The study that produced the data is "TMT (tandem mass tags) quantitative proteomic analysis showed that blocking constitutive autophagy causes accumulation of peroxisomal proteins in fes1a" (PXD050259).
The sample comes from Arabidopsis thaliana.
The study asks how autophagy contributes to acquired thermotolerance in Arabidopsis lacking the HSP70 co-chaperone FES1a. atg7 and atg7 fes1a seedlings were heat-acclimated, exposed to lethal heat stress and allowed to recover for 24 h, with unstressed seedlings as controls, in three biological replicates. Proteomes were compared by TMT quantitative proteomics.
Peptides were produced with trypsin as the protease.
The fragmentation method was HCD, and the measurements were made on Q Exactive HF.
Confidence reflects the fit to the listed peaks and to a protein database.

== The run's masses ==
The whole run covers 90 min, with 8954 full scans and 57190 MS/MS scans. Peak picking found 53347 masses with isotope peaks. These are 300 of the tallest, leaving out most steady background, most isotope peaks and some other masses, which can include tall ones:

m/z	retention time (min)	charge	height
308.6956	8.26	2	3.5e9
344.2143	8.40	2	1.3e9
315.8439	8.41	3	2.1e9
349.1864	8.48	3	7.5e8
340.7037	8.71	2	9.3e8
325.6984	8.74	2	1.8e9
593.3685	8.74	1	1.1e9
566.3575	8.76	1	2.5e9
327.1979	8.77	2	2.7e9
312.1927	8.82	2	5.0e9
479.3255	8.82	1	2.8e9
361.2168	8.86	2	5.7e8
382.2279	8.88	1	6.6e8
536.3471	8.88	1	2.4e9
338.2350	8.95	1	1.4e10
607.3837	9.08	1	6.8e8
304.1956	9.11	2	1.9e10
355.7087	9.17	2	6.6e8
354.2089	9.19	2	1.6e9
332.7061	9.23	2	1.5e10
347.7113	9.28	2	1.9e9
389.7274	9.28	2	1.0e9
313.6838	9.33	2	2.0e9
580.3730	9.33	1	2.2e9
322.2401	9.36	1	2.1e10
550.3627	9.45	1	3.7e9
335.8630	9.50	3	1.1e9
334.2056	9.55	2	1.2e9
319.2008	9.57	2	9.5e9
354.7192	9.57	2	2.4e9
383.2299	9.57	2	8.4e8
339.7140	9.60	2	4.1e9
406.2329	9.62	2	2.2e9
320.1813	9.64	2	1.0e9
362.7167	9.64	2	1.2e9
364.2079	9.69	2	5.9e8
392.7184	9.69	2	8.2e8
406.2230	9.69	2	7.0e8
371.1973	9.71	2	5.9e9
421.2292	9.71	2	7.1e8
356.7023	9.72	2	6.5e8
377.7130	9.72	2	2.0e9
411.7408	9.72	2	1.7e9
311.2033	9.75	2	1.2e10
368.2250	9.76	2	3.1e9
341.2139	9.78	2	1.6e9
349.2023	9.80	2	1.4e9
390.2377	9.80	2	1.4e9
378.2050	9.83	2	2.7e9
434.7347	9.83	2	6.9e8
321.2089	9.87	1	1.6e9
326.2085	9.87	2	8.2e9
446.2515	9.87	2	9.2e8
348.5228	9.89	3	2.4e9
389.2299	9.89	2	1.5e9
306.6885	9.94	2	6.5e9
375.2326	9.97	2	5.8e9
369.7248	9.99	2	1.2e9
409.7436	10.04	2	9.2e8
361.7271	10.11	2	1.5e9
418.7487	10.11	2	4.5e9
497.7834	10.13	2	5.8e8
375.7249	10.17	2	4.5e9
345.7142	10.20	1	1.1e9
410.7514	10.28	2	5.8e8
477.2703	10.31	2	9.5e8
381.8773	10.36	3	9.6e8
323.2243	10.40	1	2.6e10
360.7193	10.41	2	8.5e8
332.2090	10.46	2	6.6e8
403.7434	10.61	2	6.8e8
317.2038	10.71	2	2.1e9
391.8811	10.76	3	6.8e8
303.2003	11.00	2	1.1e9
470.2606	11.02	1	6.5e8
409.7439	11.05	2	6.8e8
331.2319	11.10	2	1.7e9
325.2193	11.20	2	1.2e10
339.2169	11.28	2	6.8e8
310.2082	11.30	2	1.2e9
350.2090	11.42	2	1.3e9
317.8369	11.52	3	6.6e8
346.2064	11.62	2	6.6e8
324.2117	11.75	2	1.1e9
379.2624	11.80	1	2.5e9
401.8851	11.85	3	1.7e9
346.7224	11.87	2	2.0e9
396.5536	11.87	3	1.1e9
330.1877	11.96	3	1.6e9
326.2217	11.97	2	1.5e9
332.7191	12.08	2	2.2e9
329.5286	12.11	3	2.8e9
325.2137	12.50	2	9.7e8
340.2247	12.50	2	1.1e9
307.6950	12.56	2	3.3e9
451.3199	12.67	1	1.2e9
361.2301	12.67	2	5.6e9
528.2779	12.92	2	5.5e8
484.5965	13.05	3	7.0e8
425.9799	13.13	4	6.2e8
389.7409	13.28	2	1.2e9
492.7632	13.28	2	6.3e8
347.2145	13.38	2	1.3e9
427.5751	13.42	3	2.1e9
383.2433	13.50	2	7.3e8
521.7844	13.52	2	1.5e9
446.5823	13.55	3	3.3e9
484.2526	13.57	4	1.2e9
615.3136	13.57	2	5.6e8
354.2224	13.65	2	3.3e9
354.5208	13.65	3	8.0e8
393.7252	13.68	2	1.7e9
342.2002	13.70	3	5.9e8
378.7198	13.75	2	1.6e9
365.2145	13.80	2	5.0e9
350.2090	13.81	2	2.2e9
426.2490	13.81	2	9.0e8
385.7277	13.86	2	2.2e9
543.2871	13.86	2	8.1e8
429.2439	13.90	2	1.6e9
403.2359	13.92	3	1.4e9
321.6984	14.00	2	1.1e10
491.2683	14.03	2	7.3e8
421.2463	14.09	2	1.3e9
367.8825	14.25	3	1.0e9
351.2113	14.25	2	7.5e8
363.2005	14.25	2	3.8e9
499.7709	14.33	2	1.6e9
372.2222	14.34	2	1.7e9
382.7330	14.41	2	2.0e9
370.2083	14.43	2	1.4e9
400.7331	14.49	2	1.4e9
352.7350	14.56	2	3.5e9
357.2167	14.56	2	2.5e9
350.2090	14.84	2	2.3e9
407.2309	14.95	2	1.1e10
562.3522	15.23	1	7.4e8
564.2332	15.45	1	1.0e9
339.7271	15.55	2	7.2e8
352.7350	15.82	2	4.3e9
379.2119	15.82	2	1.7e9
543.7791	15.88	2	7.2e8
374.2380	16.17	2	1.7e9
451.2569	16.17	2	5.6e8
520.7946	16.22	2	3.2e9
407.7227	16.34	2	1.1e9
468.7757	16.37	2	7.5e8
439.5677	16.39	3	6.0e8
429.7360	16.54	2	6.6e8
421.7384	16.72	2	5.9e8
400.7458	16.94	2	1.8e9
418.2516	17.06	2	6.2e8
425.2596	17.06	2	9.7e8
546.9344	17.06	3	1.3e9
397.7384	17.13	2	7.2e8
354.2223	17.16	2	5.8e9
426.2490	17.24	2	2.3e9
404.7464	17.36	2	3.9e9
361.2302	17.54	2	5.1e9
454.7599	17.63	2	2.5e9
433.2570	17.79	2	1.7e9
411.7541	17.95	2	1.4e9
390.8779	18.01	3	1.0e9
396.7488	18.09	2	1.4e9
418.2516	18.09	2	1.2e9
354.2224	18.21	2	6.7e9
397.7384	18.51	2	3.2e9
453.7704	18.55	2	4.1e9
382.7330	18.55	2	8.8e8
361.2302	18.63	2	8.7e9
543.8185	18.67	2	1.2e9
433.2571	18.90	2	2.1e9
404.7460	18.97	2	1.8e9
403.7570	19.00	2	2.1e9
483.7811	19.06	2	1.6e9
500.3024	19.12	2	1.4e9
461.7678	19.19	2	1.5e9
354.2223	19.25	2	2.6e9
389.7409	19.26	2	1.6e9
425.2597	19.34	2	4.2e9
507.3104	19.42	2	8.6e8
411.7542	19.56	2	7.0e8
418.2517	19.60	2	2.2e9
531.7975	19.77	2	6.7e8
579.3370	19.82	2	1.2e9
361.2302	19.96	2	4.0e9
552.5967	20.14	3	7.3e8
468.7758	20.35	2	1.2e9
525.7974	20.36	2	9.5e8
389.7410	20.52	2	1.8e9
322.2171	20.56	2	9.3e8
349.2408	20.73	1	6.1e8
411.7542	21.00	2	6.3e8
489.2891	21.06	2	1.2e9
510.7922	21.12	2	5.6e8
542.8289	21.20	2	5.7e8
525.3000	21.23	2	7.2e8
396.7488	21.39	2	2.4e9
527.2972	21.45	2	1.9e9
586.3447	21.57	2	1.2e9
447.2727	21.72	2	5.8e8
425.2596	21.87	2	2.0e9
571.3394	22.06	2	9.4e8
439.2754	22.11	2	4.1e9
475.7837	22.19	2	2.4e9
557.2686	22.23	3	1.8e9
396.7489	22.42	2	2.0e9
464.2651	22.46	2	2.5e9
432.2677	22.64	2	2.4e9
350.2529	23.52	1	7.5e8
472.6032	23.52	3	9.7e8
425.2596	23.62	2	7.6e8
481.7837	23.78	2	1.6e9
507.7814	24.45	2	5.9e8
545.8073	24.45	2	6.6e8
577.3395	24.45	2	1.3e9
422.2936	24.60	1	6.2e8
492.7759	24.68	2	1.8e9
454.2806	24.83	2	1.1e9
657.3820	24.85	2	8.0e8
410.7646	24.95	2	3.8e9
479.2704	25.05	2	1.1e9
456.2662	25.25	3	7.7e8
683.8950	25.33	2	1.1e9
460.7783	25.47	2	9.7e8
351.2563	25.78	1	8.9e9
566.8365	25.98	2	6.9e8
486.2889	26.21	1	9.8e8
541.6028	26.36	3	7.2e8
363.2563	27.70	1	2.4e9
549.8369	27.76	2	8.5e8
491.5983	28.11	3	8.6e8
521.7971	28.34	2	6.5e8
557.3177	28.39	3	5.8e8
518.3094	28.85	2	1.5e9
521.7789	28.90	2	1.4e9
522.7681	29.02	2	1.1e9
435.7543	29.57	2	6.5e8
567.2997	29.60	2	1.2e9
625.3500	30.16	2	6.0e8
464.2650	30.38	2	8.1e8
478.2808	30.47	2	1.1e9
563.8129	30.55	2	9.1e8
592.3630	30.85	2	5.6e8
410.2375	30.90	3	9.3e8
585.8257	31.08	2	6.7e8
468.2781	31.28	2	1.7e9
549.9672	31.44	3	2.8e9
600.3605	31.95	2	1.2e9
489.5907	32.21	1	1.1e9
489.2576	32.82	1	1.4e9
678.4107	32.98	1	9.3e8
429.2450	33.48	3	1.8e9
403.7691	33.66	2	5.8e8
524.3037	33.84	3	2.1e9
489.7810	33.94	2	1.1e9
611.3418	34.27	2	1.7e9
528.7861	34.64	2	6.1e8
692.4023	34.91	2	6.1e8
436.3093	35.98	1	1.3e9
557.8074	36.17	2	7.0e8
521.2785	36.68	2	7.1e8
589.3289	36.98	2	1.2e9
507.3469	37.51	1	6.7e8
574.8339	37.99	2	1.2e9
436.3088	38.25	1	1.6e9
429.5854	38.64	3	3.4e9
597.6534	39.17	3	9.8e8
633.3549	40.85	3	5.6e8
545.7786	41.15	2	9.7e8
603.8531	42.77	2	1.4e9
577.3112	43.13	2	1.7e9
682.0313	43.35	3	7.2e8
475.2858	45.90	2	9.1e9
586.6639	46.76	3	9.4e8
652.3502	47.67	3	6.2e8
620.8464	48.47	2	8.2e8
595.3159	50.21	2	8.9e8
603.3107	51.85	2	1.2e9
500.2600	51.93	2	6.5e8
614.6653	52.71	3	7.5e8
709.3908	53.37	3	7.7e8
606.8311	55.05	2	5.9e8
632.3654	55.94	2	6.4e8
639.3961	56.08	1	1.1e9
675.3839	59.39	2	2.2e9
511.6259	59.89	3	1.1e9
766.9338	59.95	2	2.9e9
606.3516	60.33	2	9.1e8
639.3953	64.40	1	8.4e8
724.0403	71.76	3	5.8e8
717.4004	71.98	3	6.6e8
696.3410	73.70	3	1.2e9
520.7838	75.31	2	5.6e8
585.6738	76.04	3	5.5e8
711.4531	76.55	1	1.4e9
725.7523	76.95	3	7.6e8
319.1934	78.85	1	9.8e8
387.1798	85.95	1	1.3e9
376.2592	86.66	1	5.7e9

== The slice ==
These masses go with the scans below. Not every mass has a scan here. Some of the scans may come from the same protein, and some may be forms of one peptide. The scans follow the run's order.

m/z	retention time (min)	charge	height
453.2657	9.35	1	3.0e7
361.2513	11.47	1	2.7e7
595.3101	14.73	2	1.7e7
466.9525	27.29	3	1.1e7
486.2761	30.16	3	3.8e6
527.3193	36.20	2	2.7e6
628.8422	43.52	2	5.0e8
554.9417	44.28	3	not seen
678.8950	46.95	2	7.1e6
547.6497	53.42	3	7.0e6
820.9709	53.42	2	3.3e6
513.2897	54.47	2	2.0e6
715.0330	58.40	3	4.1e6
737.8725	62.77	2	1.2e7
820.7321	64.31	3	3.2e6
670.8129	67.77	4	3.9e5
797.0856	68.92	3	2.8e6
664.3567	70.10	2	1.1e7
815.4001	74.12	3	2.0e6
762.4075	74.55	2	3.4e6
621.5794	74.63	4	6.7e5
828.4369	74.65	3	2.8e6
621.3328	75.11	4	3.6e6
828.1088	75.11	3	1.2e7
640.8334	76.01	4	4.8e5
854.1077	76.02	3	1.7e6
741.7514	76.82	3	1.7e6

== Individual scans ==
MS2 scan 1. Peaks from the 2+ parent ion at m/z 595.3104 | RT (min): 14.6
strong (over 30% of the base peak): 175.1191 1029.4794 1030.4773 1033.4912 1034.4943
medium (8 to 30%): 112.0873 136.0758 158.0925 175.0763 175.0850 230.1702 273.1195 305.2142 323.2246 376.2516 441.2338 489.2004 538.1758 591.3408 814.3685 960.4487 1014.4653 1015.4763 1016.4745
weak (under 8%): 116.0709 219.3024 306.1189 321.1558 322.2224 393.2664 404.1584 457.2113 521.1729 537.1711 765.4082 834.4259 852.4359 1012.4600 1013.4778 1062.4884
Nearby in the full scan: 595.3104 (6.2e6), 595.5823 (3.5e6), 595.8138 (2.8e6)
Best match: (tmtpro)-ASQSSSYR - 99%
Assigned peaks: 112.0873 -> Imm-R-NH3, 136.0758 -> Imm-Y, 158.0925 -> y1-NH3, 175.1191 -> y1, 305.2142 -> intact tag, 321.1558 -> y2-NH3, 376.2516 -> b1, 591.3408 -> b3, 765.4082 -> b5, 814.3685 -> y7, 834.4259 -> b6-H2O, 852.4359 -> b6

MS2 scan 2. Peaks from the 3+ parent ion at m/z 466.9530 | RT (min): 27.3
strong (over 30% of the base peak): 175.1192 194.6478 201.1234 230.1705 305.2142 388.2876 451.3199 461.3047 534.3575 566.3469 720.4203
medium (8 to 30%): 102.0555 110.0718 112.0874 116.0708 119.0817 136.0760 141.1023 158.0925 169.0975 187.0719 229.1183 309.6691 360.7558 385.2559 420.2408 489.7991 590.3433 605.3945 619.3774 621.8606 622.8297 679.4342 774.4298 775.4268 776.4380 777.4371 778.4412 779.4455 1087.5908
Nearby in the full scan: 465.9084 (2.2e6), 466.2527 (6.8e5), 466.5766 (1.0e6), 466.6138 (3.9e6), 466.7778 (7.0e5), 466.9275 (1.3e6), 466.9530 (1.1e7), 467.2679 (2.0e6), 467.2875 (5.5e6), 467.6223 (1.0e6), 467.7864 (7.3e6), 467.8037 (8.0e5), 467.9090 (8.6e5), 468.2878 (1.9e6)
Best match: TK(tmtpro)ADIDK(tmtpro) - 99%
Assigned peaks: 305.2142 -> intact tag, 451.3199 -> y1, 534.3575 -> b2, 566.3469 -> y2, 605.3945 -> b3, 619.3774 -> internal-K(tmtpro)AD, 679.4342 -> y3, 720.4203 -> b4, 777.4371 -> y4-NH3

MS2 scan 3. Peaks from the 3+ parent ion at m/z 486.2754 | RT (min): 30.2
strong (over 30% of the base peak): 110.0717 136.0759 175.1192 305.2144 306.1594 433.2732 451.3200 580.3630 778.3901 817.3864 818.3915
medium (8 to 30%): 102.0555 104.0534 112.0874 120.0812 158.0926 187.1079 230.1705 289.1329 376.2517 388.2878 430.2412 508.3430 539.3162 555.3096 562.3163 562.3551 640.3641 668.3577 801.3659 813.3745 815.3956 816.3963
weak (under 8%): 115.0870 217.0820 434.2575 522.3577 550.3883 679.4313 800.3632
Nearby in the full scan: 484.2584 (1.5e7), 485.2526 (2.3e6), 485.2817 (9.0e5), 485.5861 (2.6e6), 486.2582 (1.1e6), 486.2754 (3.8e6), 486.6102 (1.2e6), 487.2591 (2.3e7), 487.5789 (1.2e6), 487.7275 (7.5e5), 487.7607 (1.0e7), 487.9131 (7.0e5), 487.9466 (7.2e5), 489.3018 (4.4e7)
Best match: (tmtpro)-QETDVEK(tmtpro) - 90%
Assigned peaks: 102.0555 -> Imm-E, 305.2144 -> intact tag, 433.2732 -> b1, 451.3200 -> y1, 562.3163 -> b2, 562.3551 -> y2-H2O, 580.3630 -> y2, 679.4313 -> y3, 778.3901 -> b4

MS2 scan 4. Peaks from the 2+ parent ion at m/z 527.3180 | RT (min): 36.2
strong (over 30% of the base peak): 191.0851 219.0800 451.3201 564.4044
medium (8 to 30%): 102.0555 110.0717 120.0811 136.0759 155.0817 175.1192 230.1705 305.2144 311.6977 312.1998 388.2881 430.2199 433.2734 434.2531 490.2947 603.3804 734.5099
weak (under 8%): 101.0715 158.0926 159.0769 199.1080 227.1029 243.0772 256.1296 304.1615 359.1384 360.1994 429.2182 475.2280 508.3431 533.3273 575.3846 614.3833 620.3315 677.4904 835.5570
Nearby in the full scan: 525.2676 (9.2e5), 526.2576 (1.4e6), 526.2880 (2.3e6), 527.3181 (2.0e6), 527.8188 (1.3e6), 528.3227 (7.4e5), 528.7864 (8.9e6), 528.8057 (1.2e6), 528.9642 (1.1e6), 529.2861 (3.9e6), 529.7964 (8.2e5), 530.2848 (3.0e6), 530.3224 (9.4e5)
Best match: M(ox)ATGLIK(tmtpro) - 99%
Assigned peaks: 155.0817 -> b2-CH4SO, 159.0769 -> internal-TG, 191.0851 -> a2, 219.0800 -> b2, 256.1296 -> b3-CH4SO, 305.2144 -> intact tag, 359.1384 -> b4-H2O, 451.3201 -> y1, 564.4044 -> y2, 677.4904 -> y3, 734.5099 -> y4, 835.5570 -> y5

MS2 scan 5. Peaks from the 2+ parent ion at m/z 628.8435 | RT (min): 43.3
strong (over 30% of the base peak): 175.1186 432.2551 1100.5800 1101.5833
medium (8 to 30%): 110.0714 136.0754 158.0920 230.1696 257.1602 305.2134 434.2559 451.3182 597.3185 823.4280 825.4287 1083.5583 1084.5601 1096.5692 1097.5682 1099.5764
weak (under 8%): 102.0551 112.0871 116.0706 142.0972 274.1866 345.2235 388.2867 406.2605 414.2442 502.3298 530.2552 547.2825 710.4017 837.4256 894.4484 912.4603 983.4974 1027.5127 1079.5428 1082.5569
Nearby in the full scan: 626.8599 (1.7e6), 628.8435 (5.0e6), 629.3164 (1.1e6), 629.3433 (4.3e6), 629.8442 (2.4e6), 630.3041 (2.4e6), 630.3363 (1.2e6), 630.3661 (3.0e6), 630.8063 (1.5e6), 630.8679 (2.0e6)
Best match: (tmtpro)-EYIDSAVR - 99%
Assigned peaks: 102.0551 -> Imm-E, 112.0871 -> Imm-R-NH3, 136.0754 -> Imm-Y, 158.0920 -> y1-NH3, 175.1186 -> y1, 257.1602 -> y2-NH3, 274.1866 -> y2, 305.2134 -> intact tag, 345.2235 -> y3, 406.2605 -> a1, 414.2442 -> y4-H2O, 432.2551 -> y4, 434.2559 -> b1, 530.2552 -> y5-NH3, 547.2825 -> y5, 597.3185 -> b2, 710.4017 -> b3, 823.4280 -> y7, 825.4287 -> b4, 894.4484 -> b5-H2O, 912.4603 -> b5, 983.4974 -> b6, 1082.5569 -> b7

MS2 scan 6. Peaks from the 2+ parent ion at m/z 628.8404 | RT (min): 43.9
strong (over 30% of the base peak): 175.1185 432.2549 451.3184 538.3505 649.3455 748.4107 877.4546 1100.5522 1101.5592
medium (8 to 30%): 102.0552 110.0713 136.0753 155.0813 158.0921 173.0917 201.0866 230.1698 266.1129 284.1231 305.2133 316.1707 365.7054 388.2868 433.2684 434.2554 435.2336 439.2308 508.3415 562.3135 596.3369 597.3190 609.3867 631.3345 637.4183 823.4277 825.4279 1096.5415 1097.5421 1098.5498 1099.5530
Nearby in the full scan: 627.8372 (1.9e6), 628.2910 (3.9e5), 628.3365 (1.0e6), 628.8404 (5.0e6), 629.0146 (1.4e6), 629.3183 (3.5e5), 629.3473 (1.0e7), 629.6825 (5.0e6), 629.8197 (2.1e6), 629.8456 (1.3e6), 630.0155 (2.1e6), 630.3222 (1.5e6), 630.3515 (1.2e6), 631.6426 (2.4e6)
The same precursor as scan 5. The peaks in common include that scan's b1, b2, b4, y1, y4 and y7.
Best match: (tmtpro)-EYIDSAVR - 90%
Assigned peaks: 102.0552 -> Imm-E, 136.0753 -> Imm-Y, 158.0921 -> y1-NH3, 175.1185 -> y1, 305.2133 -> intact tag, 432.2549 -> y4, 434.2554 -> b1, 597.3190 -> b2, 823.4277 -> y7, 825.4279 -> b4
Apparently also in the isolation window: (tmtpro)-QESVEATAEVSK(tmtpro), 3+, precursor 629.35. Ions: 451.3184 -> y1, 538.3505 -> y2, 562.3135 -> b2, 637.4183 -> y3, 649.3455 -> b3, 748.4107 -> b4, 877.4546 -> b5

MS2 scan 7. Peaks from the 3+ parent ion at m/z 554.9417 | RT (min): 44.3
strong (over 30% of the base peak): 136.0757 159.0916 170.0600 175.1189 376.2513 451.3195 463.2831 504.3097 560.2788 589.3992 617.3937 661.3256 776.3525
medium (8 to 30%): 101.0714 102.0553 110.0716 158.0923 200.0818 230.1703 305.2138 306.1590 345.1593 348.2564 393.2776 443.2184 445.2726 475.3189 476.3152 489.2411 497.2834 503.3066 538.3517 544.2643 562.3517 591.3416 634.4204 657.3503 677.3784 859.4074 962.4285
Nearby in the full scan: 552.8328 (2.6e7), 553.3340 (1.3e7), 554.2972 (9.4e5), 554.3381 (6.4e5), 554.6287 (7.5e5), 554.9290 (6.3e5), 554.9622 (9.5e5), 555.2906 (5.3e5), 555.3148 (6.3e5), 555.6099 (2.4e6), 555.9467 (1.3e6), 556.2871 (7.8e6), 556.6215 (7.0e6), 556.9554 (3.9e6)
Best match: no reliable match

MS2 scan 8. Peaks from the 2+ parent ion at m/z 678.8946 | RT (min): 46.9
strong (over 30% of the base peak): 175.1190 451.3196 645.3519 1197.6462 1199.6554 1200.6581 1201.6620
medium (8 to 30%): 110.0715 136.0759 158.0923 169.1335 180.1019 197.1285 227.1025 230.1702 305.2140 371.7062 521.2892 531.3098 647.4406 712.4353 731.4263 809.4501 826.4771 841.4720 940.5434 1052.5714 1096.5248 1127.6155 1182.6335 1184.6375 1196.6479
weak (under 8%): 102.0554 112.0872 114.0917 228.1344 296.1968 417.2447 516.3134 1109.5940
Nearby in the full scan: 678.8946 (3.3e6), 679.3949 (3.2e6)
Best match: (tmtpro)-PENPVVLER - 99%
Assigned peaks: 102.0554 -> Imm-E, 112.0872 -> Imm-R-NH3, 158.0923 -> y1-NH3, 175.1190 -> y1, 296.1968 -> internal-PVV, 305.2140 -> intact tag, 417.2447 -> y3, 516.3134 -> y4, 531.3098 -> b2, 645.3519 -> b3, 712.4353 -> y6, 809.4501 -> y7-NH3, 826.4771 -> y7, 841.4720 -> b5, 940.5434 -> b6

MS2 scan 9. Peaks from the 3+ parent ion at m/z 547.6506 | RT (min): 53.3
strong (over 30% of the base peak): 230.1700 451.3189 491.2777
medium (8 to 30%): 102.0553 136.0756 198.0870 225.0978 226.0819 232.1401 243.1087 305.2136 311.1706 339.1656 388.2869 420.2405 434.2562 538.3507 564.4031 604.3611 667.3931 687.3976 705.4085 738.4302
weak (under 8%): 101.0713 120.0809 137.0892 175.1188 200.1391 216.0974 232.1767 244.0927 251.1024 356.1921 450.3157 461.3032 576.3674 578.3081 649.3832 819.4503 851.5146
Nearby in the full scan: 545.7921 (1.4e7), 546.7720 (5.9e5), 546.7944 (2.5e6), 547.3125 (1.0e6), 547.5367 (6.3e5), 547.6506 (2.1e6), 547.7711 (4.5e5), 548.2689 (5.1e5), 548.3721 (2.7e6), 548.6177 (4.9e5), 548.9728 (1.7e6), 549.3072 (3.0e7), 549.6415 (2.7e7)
Best match: (tmtpro)-DALTNEELK(tmtpro) - 99%
Assigned peaks: 102.0553 -> Imm-E, 305.2136 -> intact tag, 420.2405 -> b1, 451.3189 -> y1, 491.2777 -> b2, 564.4031 -> y2, 576.3674 -> a3, 604.3611 -> b3, 687.3976 -> b4-H2O, 705.4085 -> b4, 819.4503 -> b5

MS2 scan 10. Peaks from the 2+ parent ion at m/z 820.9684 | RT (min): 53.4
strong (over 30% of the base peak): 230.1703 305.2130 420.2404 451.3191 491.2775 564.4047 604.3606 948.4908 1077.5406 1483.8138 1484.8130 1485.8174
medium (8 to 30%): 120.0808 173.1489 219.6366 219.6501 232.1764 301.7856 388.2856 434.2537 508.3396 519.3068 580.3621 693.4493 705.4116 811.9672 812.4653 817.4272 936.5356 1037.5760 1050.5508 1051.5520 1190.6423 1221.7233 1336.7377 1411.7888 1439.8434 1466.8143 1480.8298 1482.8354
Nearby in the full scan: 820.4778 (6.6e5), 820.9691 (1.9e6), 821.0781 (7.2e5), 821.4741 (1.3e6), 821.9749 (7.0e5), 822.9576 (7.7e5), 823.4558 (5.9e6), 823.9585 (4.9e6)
The same neutral mass as scan 9, at another charge and at about the same time. The peaks in common include that scan's b1, b2, b3, b4, y1 and y2.
Best match: (tmtpro)-DALTNEELK(tmtpro) - 99%
Assigned peaks: 305.2130 -> intact tag, 420.2404 -> b1, 451.3191 -> y1, 491.2775 -> b2, 564.4047 -> y2, 604.3606 -> b3, 693.4493 -> y3, 705.4116 -> b4, 811.9672 -> p-H2O++, 812.4653 -> p-NH3++, 936.5356 -> y5, 948.4908 -> b6, 1037.5760 -> y6, 1077.5406 -> b7, 1190.6423 -> b8, 1221.7233 -> y8

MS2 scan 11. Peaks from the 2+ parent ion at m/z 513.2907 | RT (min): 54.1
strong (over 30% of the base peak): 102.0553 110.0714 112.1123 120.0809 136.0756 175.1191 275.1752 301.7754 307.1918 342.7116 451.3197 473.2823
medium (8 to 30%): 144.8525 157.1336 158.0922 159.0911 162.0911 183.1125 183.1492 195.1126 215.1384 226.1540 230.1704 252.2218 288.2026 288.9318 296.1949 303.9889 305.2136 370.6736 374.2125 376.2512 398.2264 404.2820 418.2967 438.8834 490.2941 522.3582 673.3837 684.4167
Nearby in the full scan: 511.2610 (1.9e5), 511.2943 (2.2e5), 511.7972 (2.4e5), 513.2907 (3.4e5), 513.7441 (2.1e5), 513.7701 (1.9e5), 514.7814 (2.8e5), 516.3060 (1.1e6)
Best match: unassigned

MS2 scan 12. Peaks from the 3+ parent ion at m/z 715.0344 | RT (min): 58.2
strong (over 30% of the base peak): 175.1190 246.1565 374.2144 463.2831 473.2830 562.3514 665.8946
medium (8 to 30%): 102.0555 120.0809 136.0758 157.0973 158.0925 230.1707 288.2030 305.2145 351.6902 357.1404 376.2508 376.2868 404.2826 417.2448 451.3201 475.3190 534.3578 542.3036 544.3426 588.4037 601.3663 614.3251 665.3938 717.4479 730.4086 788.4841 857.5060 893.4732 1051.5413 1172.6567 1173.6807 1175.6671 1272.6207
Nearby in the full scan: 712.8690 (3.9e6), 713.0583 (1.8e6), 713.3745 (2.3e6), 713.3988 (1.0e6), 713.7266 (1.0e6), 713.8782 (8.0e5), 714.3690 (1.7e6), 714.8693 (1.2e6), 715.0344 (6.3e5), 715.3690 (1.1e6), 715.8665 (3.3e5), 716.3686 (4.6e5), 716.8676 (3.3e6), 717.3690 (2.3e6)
Best match: (tmtpro)-ASVPSGDSSGTYEAIELR - 99%
Assigned peaks: 102.0555 -> Imm-E, 136.0758 -> Imm-Y, 158.0925 -> y1-NH3, 175.1190 -> y1, 288.2030 -> y2, 305.2145 -> intact tag, 357.1404 -> internal-PSGD, 376.2508 -> b1, 417.2448 -> y3, 463.2831 -> b2, 534.3578 -> a3, 544.3426 -> b3-H2O, 562.3514 -> b3, 601.3663 -> y5, 730.4086 -> y6, 893.4732 -> y7, 1051.5413 -> y9

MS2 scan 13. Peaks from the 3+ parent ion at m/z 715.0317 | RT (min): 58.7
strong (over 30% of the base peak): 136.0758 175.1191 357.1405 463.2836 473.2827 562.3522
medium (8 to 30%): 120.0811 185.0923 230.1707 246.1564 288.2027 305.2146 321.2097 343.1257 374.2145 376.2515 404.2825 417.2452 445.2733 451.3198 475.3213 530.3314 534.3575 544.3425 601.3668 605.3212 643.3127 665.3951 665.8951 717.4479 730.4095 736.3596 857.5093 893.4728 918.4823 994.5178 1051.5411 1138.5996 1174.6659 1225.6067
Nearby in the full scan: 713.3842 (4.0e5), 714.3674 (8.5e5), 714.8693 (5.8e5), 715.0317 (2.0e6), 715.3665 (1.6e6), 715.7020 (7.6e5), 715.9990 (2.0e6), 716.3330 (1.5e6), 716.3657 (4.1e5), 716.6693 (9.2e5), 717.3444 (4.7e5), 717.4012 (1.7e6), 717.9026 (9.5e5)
Same precursor as scan 12. The peaks in common include that scan's b3, y1, y2, y3, y5, y6, y7 and y9.
Best match: (tmtpro)-ASVPSGDSSGTYEAIELR - 99%
Assigned peaks: 136.0758 -> Imm-Y, 175.1191 -> y1, 185.0923 -> internal-PS, 288.2027 -> y2, 305.2146 -> intact tag, 357.1405 -> internal-PSGD, 376.2515 -> b1, 417.2452 -> y3, 445.2733 -> b2-H2O, 463.2836 -> b2, 530.3314 -> y4, 534.3575 -> a3, 544.3425 -> b3-H2O, 562.3522 -> b3, 601.3668 -> y5, 730.4095 -> y6, 893.4728 -> y7, 918.4823 -> b7, 994.5178 -> y8, 1051.5411 -> y9, 1225.6067 -> y11

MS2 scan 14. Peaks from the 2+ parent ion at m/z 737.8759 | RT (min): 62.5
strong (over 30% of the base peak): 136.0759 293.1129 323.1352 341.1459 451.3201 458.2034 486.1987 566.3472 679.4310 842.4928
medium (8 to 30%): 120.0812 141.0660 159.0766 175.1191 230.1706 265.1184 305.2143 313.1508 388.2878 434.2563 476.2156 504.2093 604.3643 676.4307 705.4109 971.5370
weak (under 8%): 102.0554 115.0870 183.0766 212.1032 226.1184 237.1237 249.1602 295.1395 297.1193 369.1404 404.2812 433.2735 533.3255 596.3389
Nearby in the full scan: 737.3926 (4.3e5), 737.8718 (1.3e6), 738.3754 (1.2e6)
Best match: (ac)-M(ox)SVQEYLDK(tmtpro) - 70% or something else - 30%
Assigned peaks: 102.0554 -> Imm-E, 136.0759 -> Imm-Y, 265.1184 -> internal-EY-CO, 293.1129 -> internal-EY, 305.2143 -> intact tag, 451.3201 -> y1, 476.2156 -> a4, 486.1987 -> b4-H2O, 504.2093 -> b4, 566.3472 -> y2, 679.4310 -> y3, 842.4928 -> y4, 971.5370 -> y5

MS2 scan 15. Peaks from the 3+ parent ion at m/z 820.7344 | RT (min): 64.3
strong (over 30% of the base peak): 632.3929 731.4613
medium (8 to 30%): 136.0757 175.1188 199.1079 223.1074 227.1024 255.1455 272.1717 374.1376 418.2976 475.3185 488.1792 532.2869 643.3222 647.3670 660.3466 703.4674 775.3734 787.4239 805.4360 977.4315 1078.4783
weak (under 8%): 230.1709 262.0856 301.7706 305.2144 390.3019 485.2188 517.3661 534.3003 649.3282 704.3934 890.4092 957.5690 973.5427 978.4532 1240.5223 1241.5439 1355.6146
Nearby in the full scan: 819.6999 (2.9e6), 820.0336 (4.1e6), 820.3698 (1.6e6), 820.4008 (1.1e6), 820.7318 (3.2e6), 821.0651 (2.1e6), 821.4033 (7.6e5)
Best match: (tmtpro)-LVDVPEM(ox)NYTSDDQPYPR selected as M+1 - 98%
Assigned peaks: 136.0757 -> Imm-Y, 175.1188 -> y1, 199.1079 -> internal-PE-CO, 227.1024 -> internal-PE, 255.1455 -> y2-NH3, 262.0856 -> internal-M(ox)N, 272.1717 -> y2, 305.2144 -> intact tag, 374.1376 -> internal-PEM(ox), 390.3019 -> a1, 418.2976 -> b1, 488.1792 -> internal-PEM(ox)N, 517.3661 -> b2, 532.2869 -> y4, 632.3929 -> b3, 643.3222 -> y5-NH3, 660.3466 -> y5, 703.4674 -> a4, 731.4613 -> b4, 775.3734 -> y6, 977.4315 -> y8, 1078.4783 -> y9, 1241.5439 -> y10

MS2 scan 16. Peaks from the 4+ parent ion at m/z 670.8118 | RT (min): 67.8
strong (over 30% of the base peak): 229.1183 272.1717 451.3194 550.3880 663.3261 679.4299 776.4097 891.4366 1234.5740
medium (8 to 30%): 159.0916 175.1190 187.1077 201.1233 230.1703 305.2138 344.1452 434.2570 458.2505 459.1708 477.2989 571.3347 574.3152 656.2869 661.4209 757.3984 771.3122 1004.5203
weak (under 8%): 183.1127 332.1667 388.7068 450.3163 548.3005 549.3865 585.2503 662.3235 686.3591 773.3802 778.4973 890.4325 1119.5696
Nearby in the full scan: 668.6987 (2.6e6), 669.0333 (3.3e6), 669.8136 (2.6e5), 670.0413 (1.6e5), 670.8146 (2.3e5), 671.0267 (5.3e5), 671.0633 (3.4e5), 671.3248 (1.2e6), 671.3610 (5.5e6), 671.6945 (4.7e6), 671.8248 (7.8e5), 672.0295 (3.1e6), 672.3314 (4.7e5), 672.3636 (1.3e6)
Best match: (tmtpro)-IGEVHEGTATMDWMEQEQER - 60% or something else - 40%
Assigned peaks: 159.0916 -> Imm-W, 175.1190 -> y1, 305.2138 -> intact tag, 773.3802 -> b12++
Apparently also in the isolation window: (tmtpro)-ENDIDLDDVEVK(tmtpro), 3+, precursor 671.36. Ions: 451.3194 -> y1, 548.3005 -> b2, 550.3880 -> y2, 663.3261 -> b3, 679.4299 -> y3, 776.4097 -> b4, 778.4973 -> y4, 891.4366 -> b5, 1004.5203 -> b6, 1234.5740 -> b8

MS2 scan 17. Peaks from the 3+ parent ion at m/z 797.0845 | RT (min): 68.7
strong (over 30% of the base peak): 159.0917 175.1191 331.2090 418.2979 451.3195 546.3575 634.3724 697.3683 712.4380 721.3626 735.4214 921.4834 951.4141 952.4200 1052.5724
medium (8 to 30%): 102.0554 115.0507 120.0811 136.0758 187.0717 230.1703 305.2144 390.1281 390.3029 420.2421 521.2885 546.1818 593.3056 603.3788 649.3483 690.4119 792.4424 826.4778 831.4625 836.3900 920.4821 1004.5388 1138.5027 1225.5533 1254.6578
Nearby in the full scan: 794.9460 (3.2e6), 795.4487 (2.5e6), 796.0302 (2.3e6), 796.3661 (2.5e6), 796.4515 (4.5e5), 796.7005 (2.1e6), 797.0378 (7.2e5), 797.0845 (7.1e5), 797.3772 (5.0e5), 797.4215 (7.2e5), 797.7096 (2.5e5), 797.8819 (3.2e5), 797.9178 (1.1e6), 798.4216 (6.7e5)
Against scan 8, this peptide measures about 1032.46 Da heavier. Shared peaks include scan 8's y1, y6 and y7.
Best match: (tmtpro)-DTITGETLSDPENPVVLER - 99%
Assigned peaks: 102.0554 -> Imm-E, 175.1191 -> y1, 305.2144 -> intact tag, 420.2421 -> b1, 521.2885 -> b2, 634.3724 -> b3, 712.4380 -> y6, 735.4214 -> b4, 792.4424 -> b5, 826.4778 -> y7, 921.4834 -> b6, 1052.5724 -> y9
Apparently also in the isolation window: (tmtpro)-LQGSGGDGGESWDDGAFDGVR, 3+, precursor 796.03. Ions: 331.2090 -> y3, 546.3575 -> b2, 593.3056 -> y5, 603.3788 -> b3, 690.4119 -> b4, 721.3626 -> y7, 836.3900 -> y8, 951.4141 -> y9

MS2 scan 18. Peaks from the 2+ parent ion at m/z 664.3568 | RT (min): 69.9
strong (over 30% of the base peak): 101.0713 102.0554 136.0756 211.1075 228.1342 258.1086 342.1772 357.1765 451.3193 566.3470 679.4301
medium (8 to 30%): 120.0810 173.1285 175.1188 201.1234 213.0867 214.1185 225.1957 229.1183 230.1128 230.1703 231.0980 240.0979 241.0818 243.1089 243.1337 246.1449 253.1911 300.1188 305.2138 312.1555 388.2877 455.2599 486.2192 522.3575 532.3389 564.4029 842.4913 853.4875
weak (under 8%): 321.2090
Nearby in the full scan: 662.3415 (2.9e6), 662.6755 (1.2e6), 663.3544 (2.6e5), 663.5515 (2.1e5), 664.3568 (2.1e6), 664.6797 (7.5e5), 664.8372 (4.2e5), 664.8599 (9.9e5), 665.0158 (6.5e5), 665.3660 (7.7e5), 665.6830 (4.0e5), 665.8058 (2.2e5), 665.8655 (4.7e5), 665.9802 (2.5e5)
Best match: (ac)-SVQEYLDK(tmtpro) - 99%
Assigned peaks: 101.0713 -> Imm-Q, 102.0554 -> a1, 136.0756 -> Imm-Y, 201.1234 -> a2, 211.1075 -> b2-H2O, 228.1342 -> internal-VQ, 229.1183 -> b2, 230.1128 -> internal-QE-CO, 240.0979 -> internal-QE-H2O, 258.1086 -> internal-QE, 305.2138 -> intact tag, 357.1765 -> b3, 451.3193 -> y1, 486.2192 -> b4, 566.3470 -> y2, 679.4301 -> y3, 842.4913 -> y4

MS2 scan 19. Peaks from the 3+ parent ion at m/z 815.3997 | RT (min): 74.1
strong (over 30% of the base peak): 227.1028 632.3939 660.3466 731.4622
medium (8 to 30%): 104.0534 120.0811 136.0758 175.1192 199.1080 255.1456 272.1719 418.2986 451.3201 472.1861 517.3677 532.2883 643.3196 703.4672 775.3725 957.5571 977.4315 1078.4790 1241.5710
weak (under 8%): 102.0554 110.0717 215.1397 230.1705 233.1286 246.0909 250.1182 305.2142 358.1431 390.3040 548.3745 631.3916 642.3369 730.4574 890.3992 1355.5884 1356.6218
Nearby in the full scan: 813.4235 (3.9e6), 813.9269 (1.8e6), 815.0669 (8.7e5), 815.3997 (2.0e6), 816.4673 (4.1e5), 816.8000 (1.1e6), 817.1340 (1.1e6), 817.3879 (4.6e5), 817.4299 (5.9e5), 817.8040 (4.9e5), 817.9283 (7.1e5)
Best match: (tmtpro)-LVDVPEMNYTSDDQPYPR selected as M+1 - 99%
Assigned peaks: 102.0554 -> Imm-E, 104.0534 -> Imm-M, 136.0758 -> Imm-Y, 175.1192 -> y1, 199.1080 -> internal-PE-CO, 227.1028 -> internal-PE, 246.0909 -> internal-MN, 255.1456 -> y2-NH3, 272.1719 -> y2, 305.2142 -> intact tag, 358.1431 -> internal-PEM, 390.3040 -> a1, 418.2986 -> b1, 472.1861 -> internal-PEMN, 517.3677 -> b2, 532.2883 -> y4, 632.3939 -> b3, 643.3196 -> y5-NH3, 660.3466 -> y5, 703.4672 -> a4, 731.4622 -> b4, 775.3725 -> y6, 890.3992 -> y7, 957.5571 -> b6, 977.4315 -> y8, 1078.4790 -> y9, 1355.5884 -> y11

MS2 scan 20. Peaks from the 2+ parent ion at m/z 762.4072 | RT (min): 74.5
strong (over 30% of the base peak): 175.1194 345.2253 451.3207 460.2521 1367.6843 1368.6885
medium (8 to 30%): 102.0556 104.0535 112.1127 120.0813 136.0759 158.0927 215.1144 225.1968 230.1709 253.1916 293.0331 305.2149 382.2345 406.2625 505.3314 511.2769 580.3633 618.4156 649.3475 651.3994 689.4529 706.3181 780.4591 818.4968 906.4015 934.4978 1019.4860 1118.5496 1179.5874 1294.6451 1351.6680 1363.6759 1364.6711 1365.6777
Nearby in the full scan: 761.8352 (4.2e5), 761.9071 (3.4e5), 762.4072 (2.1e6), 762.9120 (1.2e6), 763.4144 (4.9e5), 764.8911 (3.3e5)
Best match: (tmtpro)-TVLAEMDDLGR - 99%
Assigned peaks: 102.0556 -> Imm-E, 104.0535 -> Imm-M, 158.0927 -> y1-NH3, 175.1194 -> y1, 215.1144 -> y2-NH3, 305.2149 -> intact tag, 345.2253 -> y3, 406.2625 -> b1, 460.2521 -> y4, 505.3314 -> b2, 618.4156 -> b3, 689.4529 -> b4, 706.3181 -> y6, 818.4968 -> b5, 906.4015 -> y8, 1019.4860 -> y9, 1118.5496 -> y10, 1179.5874 -> b8

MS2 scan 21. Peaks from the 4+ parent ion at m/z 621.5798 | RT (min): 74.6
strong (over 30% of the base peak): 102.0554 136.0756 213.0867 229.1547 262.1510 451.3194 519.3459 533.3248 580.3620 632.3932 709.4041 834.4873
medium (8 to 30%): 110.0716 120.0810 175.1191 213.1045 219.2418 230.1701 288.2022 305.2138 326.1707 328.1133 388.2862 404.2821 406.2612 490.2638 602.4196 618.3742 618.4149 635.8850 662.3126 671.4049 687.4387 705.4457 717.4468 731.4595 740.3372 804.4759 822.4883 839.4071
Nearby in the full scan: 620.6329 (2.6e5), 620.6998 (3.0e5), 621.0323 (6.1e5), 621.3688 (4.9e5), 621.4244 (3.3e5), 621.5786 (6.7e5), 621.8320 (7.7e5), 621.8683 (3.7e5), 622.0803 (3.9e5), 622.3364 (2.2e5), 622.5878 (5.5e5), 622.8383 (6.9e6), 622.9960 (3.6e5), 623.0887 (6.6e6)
Best match: (tmtpro)-VEVVTPEEHLGDVIGDLN(deam)SR - 90%
Assigned peaks: 102.0554 -> Imm-E, 110.0716 -> Imm-H, 175.1191 -> y1, 262.1510 -> y2, 305.2138 -> intact tag, 404.2821 -> b1, 490.2638 -> y4, 533.3248 -> b2, 632.3932 -> b3, 662.3126 -> y6, 731.4595 -> b4

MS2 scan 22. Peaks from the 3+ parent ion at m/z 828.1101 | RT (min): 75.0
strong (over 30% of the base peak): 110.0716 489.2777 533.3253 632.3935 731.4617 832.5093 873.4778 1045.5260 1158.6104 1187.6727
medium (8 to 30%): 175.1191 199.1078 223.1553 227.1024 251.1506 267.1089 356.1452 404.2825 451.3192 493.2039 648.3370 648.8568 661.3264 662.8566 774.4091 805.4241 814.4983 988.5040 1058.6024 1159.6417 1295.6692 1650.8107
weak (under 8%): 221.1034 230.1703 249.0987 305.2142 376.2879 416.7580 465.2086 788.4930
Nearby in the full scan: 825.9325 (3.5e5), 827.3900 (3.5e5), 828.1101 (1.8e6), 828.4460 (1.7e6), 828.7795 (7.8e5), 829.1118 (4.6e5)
Relative to scan 21, the neutral mass is about 0.98 Da lighter. Recurring here: scan 21's b1, b2, b3, b4 and y1. Shifted by that mass: scan 21's y4 to 489.2777, y6 to 661.3264.
Best match: (tmtpro)-VEVVTPEEHLGDVIGDLNSR - 99%
Assigned peaks: 110.0716 -> Imm-H, 175.1191 -> y1, 199.1078 -> internal-TP, 223.1553 -> internal-HL-CO, 227.1024 -> internal-PE, 249.0987 -> internal-EH-H2O, 251.1506 -> internal-HL, 267.1089 -> internal-EH, 305.2142 -> intact tag, 356.1452 -> internal-PEE, 376.2879 -> a1, 404.2825 -> b1, 489.2777 -> y4, 493.2039 -> internal-PEEH, 533.3253 -> b2, 632.3935 -> b3, 648.3370 -> y12++, 661.3264 -> y6, 662.8566 -> b9++, 731.4617 -> b4, 774.4091 -> y7, 805.4241 -> b12++, 814.4983 -> b5-H2O, 832.5093 -> b5, 873.4778 -> y8, 988.5040 -> y9, 1045.5260 -> y10, 1058.6024 -> b7, 1158.6104 -> y11, 1295.6692 -> y12, 1650.8107 -> y15

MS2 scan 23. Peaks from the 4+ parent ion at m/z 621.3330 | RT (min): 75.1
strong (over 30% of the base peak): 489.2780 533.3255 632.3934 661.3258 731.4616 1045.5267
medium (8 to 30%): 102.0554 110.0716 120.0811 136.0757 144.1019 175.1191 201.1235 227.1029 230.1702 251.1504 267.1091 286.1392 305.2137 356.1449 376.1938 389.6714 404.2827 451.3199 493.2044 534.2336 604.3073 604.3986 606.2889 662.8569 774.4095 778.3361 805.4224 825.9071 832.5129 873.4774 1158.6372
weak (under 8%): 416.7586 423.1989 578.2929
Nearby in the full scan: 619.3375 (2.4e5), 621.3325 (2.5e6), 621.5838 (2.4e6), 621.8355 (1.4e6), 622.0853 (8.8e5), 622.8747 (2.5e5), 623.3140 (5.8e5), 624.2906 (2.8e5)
Same neutral mass as scan 22, at another charge and at about the same time. Recurring here: that scan's b9++, b12++, y1, y4, y6, y7, y8 and y10.
Best match: (tmtpro)-VEVVTPEEHLGDVIGDLNSR - 99%
Assigned peaks: 102.0554 -> Imm-E, 110.0716 -> Imm-H, 175.1191 -> y1, 201.1235 -> internal-VT, 227.1029 -> internal-PE, 251.1504 -> internal-HL, 267.1091 -> internal-EH, 286.1392 -> internal-LGD, 305.2137 -> intact tag, 356.1449 -> internal-PEE, 376.1938 -> y3, 404.2827 -> b1, 423.1989 -> internal-HLGD, 489.2780 -> y4, 493.2044 -> internal-PEEH, 533.3255 -> b2, 604.3073 -> y5, 604.3986 -> a3, 606.2889 -> internal-PEEHL, 632.3934 -> b3, 661.3258 -> y6, 662.8569 -> b9++, 731.4616 -> b4, 774.4095 -> y7, 805.4224 -> b12++, 825.9071 -> y15++, 832.5129 -> b5, 873.4774 -> y8, 1045.5267 -> y10

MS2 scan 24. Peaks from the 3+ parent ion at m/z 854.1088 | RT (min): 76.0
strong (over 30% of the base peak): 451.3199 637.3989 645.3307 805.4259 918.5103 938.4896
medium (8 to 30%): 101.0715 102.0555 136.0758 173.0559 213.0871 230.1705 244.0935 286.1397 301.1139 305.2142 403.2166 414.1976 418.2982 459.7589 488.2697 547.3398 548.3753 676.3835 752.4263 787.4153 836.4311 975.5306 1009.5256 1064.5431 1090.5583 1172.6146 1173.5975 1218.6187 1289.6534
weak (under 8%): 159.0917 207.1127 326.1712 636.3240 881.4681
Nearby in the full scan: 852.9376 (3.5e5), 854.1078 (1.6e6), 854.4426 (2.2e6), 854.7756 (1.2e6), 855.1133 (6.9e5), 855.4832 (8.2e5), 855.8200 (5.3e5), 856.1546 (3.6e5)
Best match: (tmtpro)-IEEELGDQAVYAGEDWK(tmtpro) - 99%
Assigned peaks: 101.0715 -> Imm-Q, 102.0555 -> Imm-E, 136.0758 -> Imm-Y, 159.0917 -> Imm-W, 173.0559 -> internal-GD, 244.0935 -> internal-DQ, 286.1397 -> internal-LGD, 301.1139 -> internal-GDQ, 305.2142 -> intact tag, 414.1976 -> internal-LGDQ, 418.2982 -> b1, 451.3199 -> y1, 547.3398 -> b2, 637.3989 -> y2, 676.3835 -> b3, 752.4263 -> y3, 787.4153 -> b4-H2O, 805.4259 -> b4, 881.4681 -> y4, 918.5103 -> b5, 938.4896 -> y5, 975.5306 -> b6, 1009.5256 -> y6, 1090.5583 -> b7, 1218.6187 -> b8, 1289.6534 -> b9

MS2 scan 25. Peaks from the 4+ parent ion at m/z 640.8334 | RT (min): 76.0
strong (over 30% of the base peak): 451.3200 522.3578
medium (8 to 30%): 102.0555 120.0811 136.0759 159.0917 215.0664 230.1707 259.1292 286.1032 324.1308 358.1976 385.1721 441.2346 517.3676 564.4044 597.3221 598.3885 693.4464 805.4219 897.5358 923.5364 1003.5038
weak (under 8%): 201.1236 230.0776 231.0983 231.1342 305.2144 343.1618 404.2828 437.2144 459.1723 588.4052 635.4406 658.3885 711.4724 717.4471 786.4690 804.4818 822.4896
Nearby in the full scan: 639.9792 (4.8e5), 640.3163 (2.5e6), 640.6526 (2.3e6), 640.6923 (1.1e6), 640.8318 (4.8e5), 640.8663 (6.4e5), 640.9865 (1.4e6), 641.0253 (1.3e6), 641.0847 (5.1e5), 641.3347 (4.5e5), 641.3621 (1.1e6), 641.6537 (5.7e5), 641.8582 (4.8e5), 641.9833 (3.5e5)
Best match: (tmtpro)-IEEELGDQAVYAGEDWK(tmtpro) - 60% or something else - 40%
Assigned peaks: 102.0555 -> Imm-E, 136.0759 -> Imm-Y, 159.0917 -> Imm-W, 305.2144 -> intact tag, 441.2346 -> y4++, 451.3200 -> y1, 805.4219 -> b4

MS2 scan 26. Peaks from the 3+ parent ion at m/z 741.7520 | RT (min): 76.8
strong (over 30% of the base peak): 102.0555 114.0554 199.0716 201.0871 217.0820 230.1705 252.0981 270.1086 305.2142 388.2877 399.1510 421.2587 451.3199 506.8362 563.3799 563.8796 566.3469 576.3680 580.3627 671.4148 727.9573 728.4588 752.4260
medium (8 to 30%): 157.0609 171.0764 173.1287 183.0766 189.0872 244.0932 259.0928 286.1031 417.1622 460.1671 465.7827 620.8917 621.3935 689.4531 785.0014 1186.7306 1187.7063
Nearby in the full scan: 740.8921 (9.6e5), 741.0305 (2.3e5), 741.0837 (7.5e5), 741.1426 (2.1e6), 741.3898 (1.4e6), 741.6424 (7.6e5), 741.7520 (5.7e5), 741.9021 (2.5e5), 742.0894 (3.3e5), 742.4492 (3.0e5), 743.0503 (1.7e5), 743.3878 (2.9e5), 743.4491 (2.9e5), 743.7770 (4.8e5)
Best match: (tmtpro)-GITITSAATTTFWDK(tmtpro) selected as M+2 - 75% or something else - 25%
Assigned peaks: 305.2142 -> intact tag, 451.3199 -> y1, 566.3469 -> y2, 576.3680 -> b3, 689.4531 -> b4, 752.4260 -> y3

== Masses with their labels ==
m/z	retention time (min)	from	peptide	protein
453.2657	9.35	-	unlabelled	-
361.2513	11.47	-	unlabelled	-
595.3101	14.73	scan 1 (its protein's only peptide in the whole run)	(tmtpro)-ASQSSSYR	APA3 (rests on one peptide)
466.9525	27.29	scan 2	TK(tmtpro)ADIDK(tmtpro)	CPEFG
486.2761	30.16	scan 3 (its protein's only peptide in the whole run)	(tmtpro)-QETDVEK(tmtpro)	CYP97B3 (rests on one peptide)
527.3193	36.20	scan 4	M(ox)ATGLIK(tmtpro)	CPEFG
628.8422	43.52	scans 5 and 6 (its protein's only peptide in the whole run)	(tmtpro)-EYIDSAVR	RPS3B (rests on one peptide)
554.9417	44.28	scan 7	unlabelled	-
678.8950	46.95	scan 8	(tmtpro)-PENPVVLER	CPEFG
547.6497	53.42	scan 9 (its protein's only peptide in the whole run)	(tmtpro)-DALTNEELK(tmtpro)	PXG4 (rests on one peptide)
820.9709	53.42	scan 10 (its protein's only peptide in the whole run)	(tmtpro)-DALTNEELK(tmtpro)	PXG4 (rests on one peptide)
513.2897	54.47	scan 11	unlabelled	-
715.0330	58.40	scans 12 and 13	(tmtpro)-ASVPSGDSSGTYEAIELR	ENO3
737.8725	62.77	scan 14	(ac)-M(ox)SVQEYLDK(tmtpro) (uncertain)	ENO3, if the peptide is right
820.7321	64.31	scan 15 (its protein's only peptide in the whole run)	(tmtpro)-LVDVPEM(ox)NYTSDDQPYPR selected as M+1	LACS7 (rests on one peptide)
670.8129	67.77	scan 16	(tmtpro)-IGEVHEGTATMDWMEQEQER (uncertain)	CPEFG, if the peptide is right
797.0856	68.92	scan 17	(tmtpro)-DTITGETLSDPENPVVLER	CPEFG
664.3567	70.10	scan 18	(ac)-SVQEYLDK(tmtpro)	ENO3
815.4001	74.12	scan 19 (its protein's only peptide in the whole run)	(tmtpro)-LVDVPEMNYTSDDQPYPR selected as M+1	LACS7 (rests on one peptide)
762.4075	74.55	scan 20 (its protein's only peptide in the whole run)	(tmtpro)-TVLAEMDDLGR	LACS7 (rests on one peptide)
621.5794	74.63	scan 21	(tmtpro)-VEVVTPEEHLGDVIGDLN(deam)SR	CPEFG
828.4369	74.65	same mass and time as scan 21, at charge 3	(tmtpro)-VEVVTPEEHLGDVIGDLN(deam)SR	CPEFG
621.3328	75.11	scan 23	(tmtpro)-VEVVTPEEHLGDVIGDLNSR	CPEFG
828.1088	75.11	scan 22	(tmtpro)-VEVVTPEEHLGDVIGDLNSR	CPEFG
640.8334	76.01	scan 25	(tmtpro)-IEEELGDQAVYAGEDWK(tmtpro) (uncertain)	ENO3, if the peptide is right
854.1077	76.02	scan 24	(tmtpro)-IEEELGDQAVYAGEDWK(tmtpro)	ENO3
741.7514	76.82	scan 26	(tmtpro)-GITITSAATTTFWDK(tmtpro) selected as M+2 (uncertain)	CPEFG, if the peptide is right

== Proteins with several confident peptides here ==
- Scans 2, 4, 8, 17, 21, 22 and 23: 5 peptides of Elongation factor G, chloroplastic (CPEFG, Q9SI75). These scans cover residues 469-487, 503-516 and 694-713 of its 783 residues. Scans 16 and 26 may belong here too.
- Scans 12, 13, 18 and 24: 3 peptides of Cytosolic enolase 3 (ENO3, Q9ZW34). These scans cover residues 2-9, 77-94 and 456-472 of its 475 residues. Scans 14 and 25 may belong here too.
- Scans 15, 19 and 20: 2 peptides of Long chain acyl-CoA synthetase 7, peroxisomal (LACS7, Q8LKS5). These scans cover residues 481-498 and 627-637 of its 700 residues.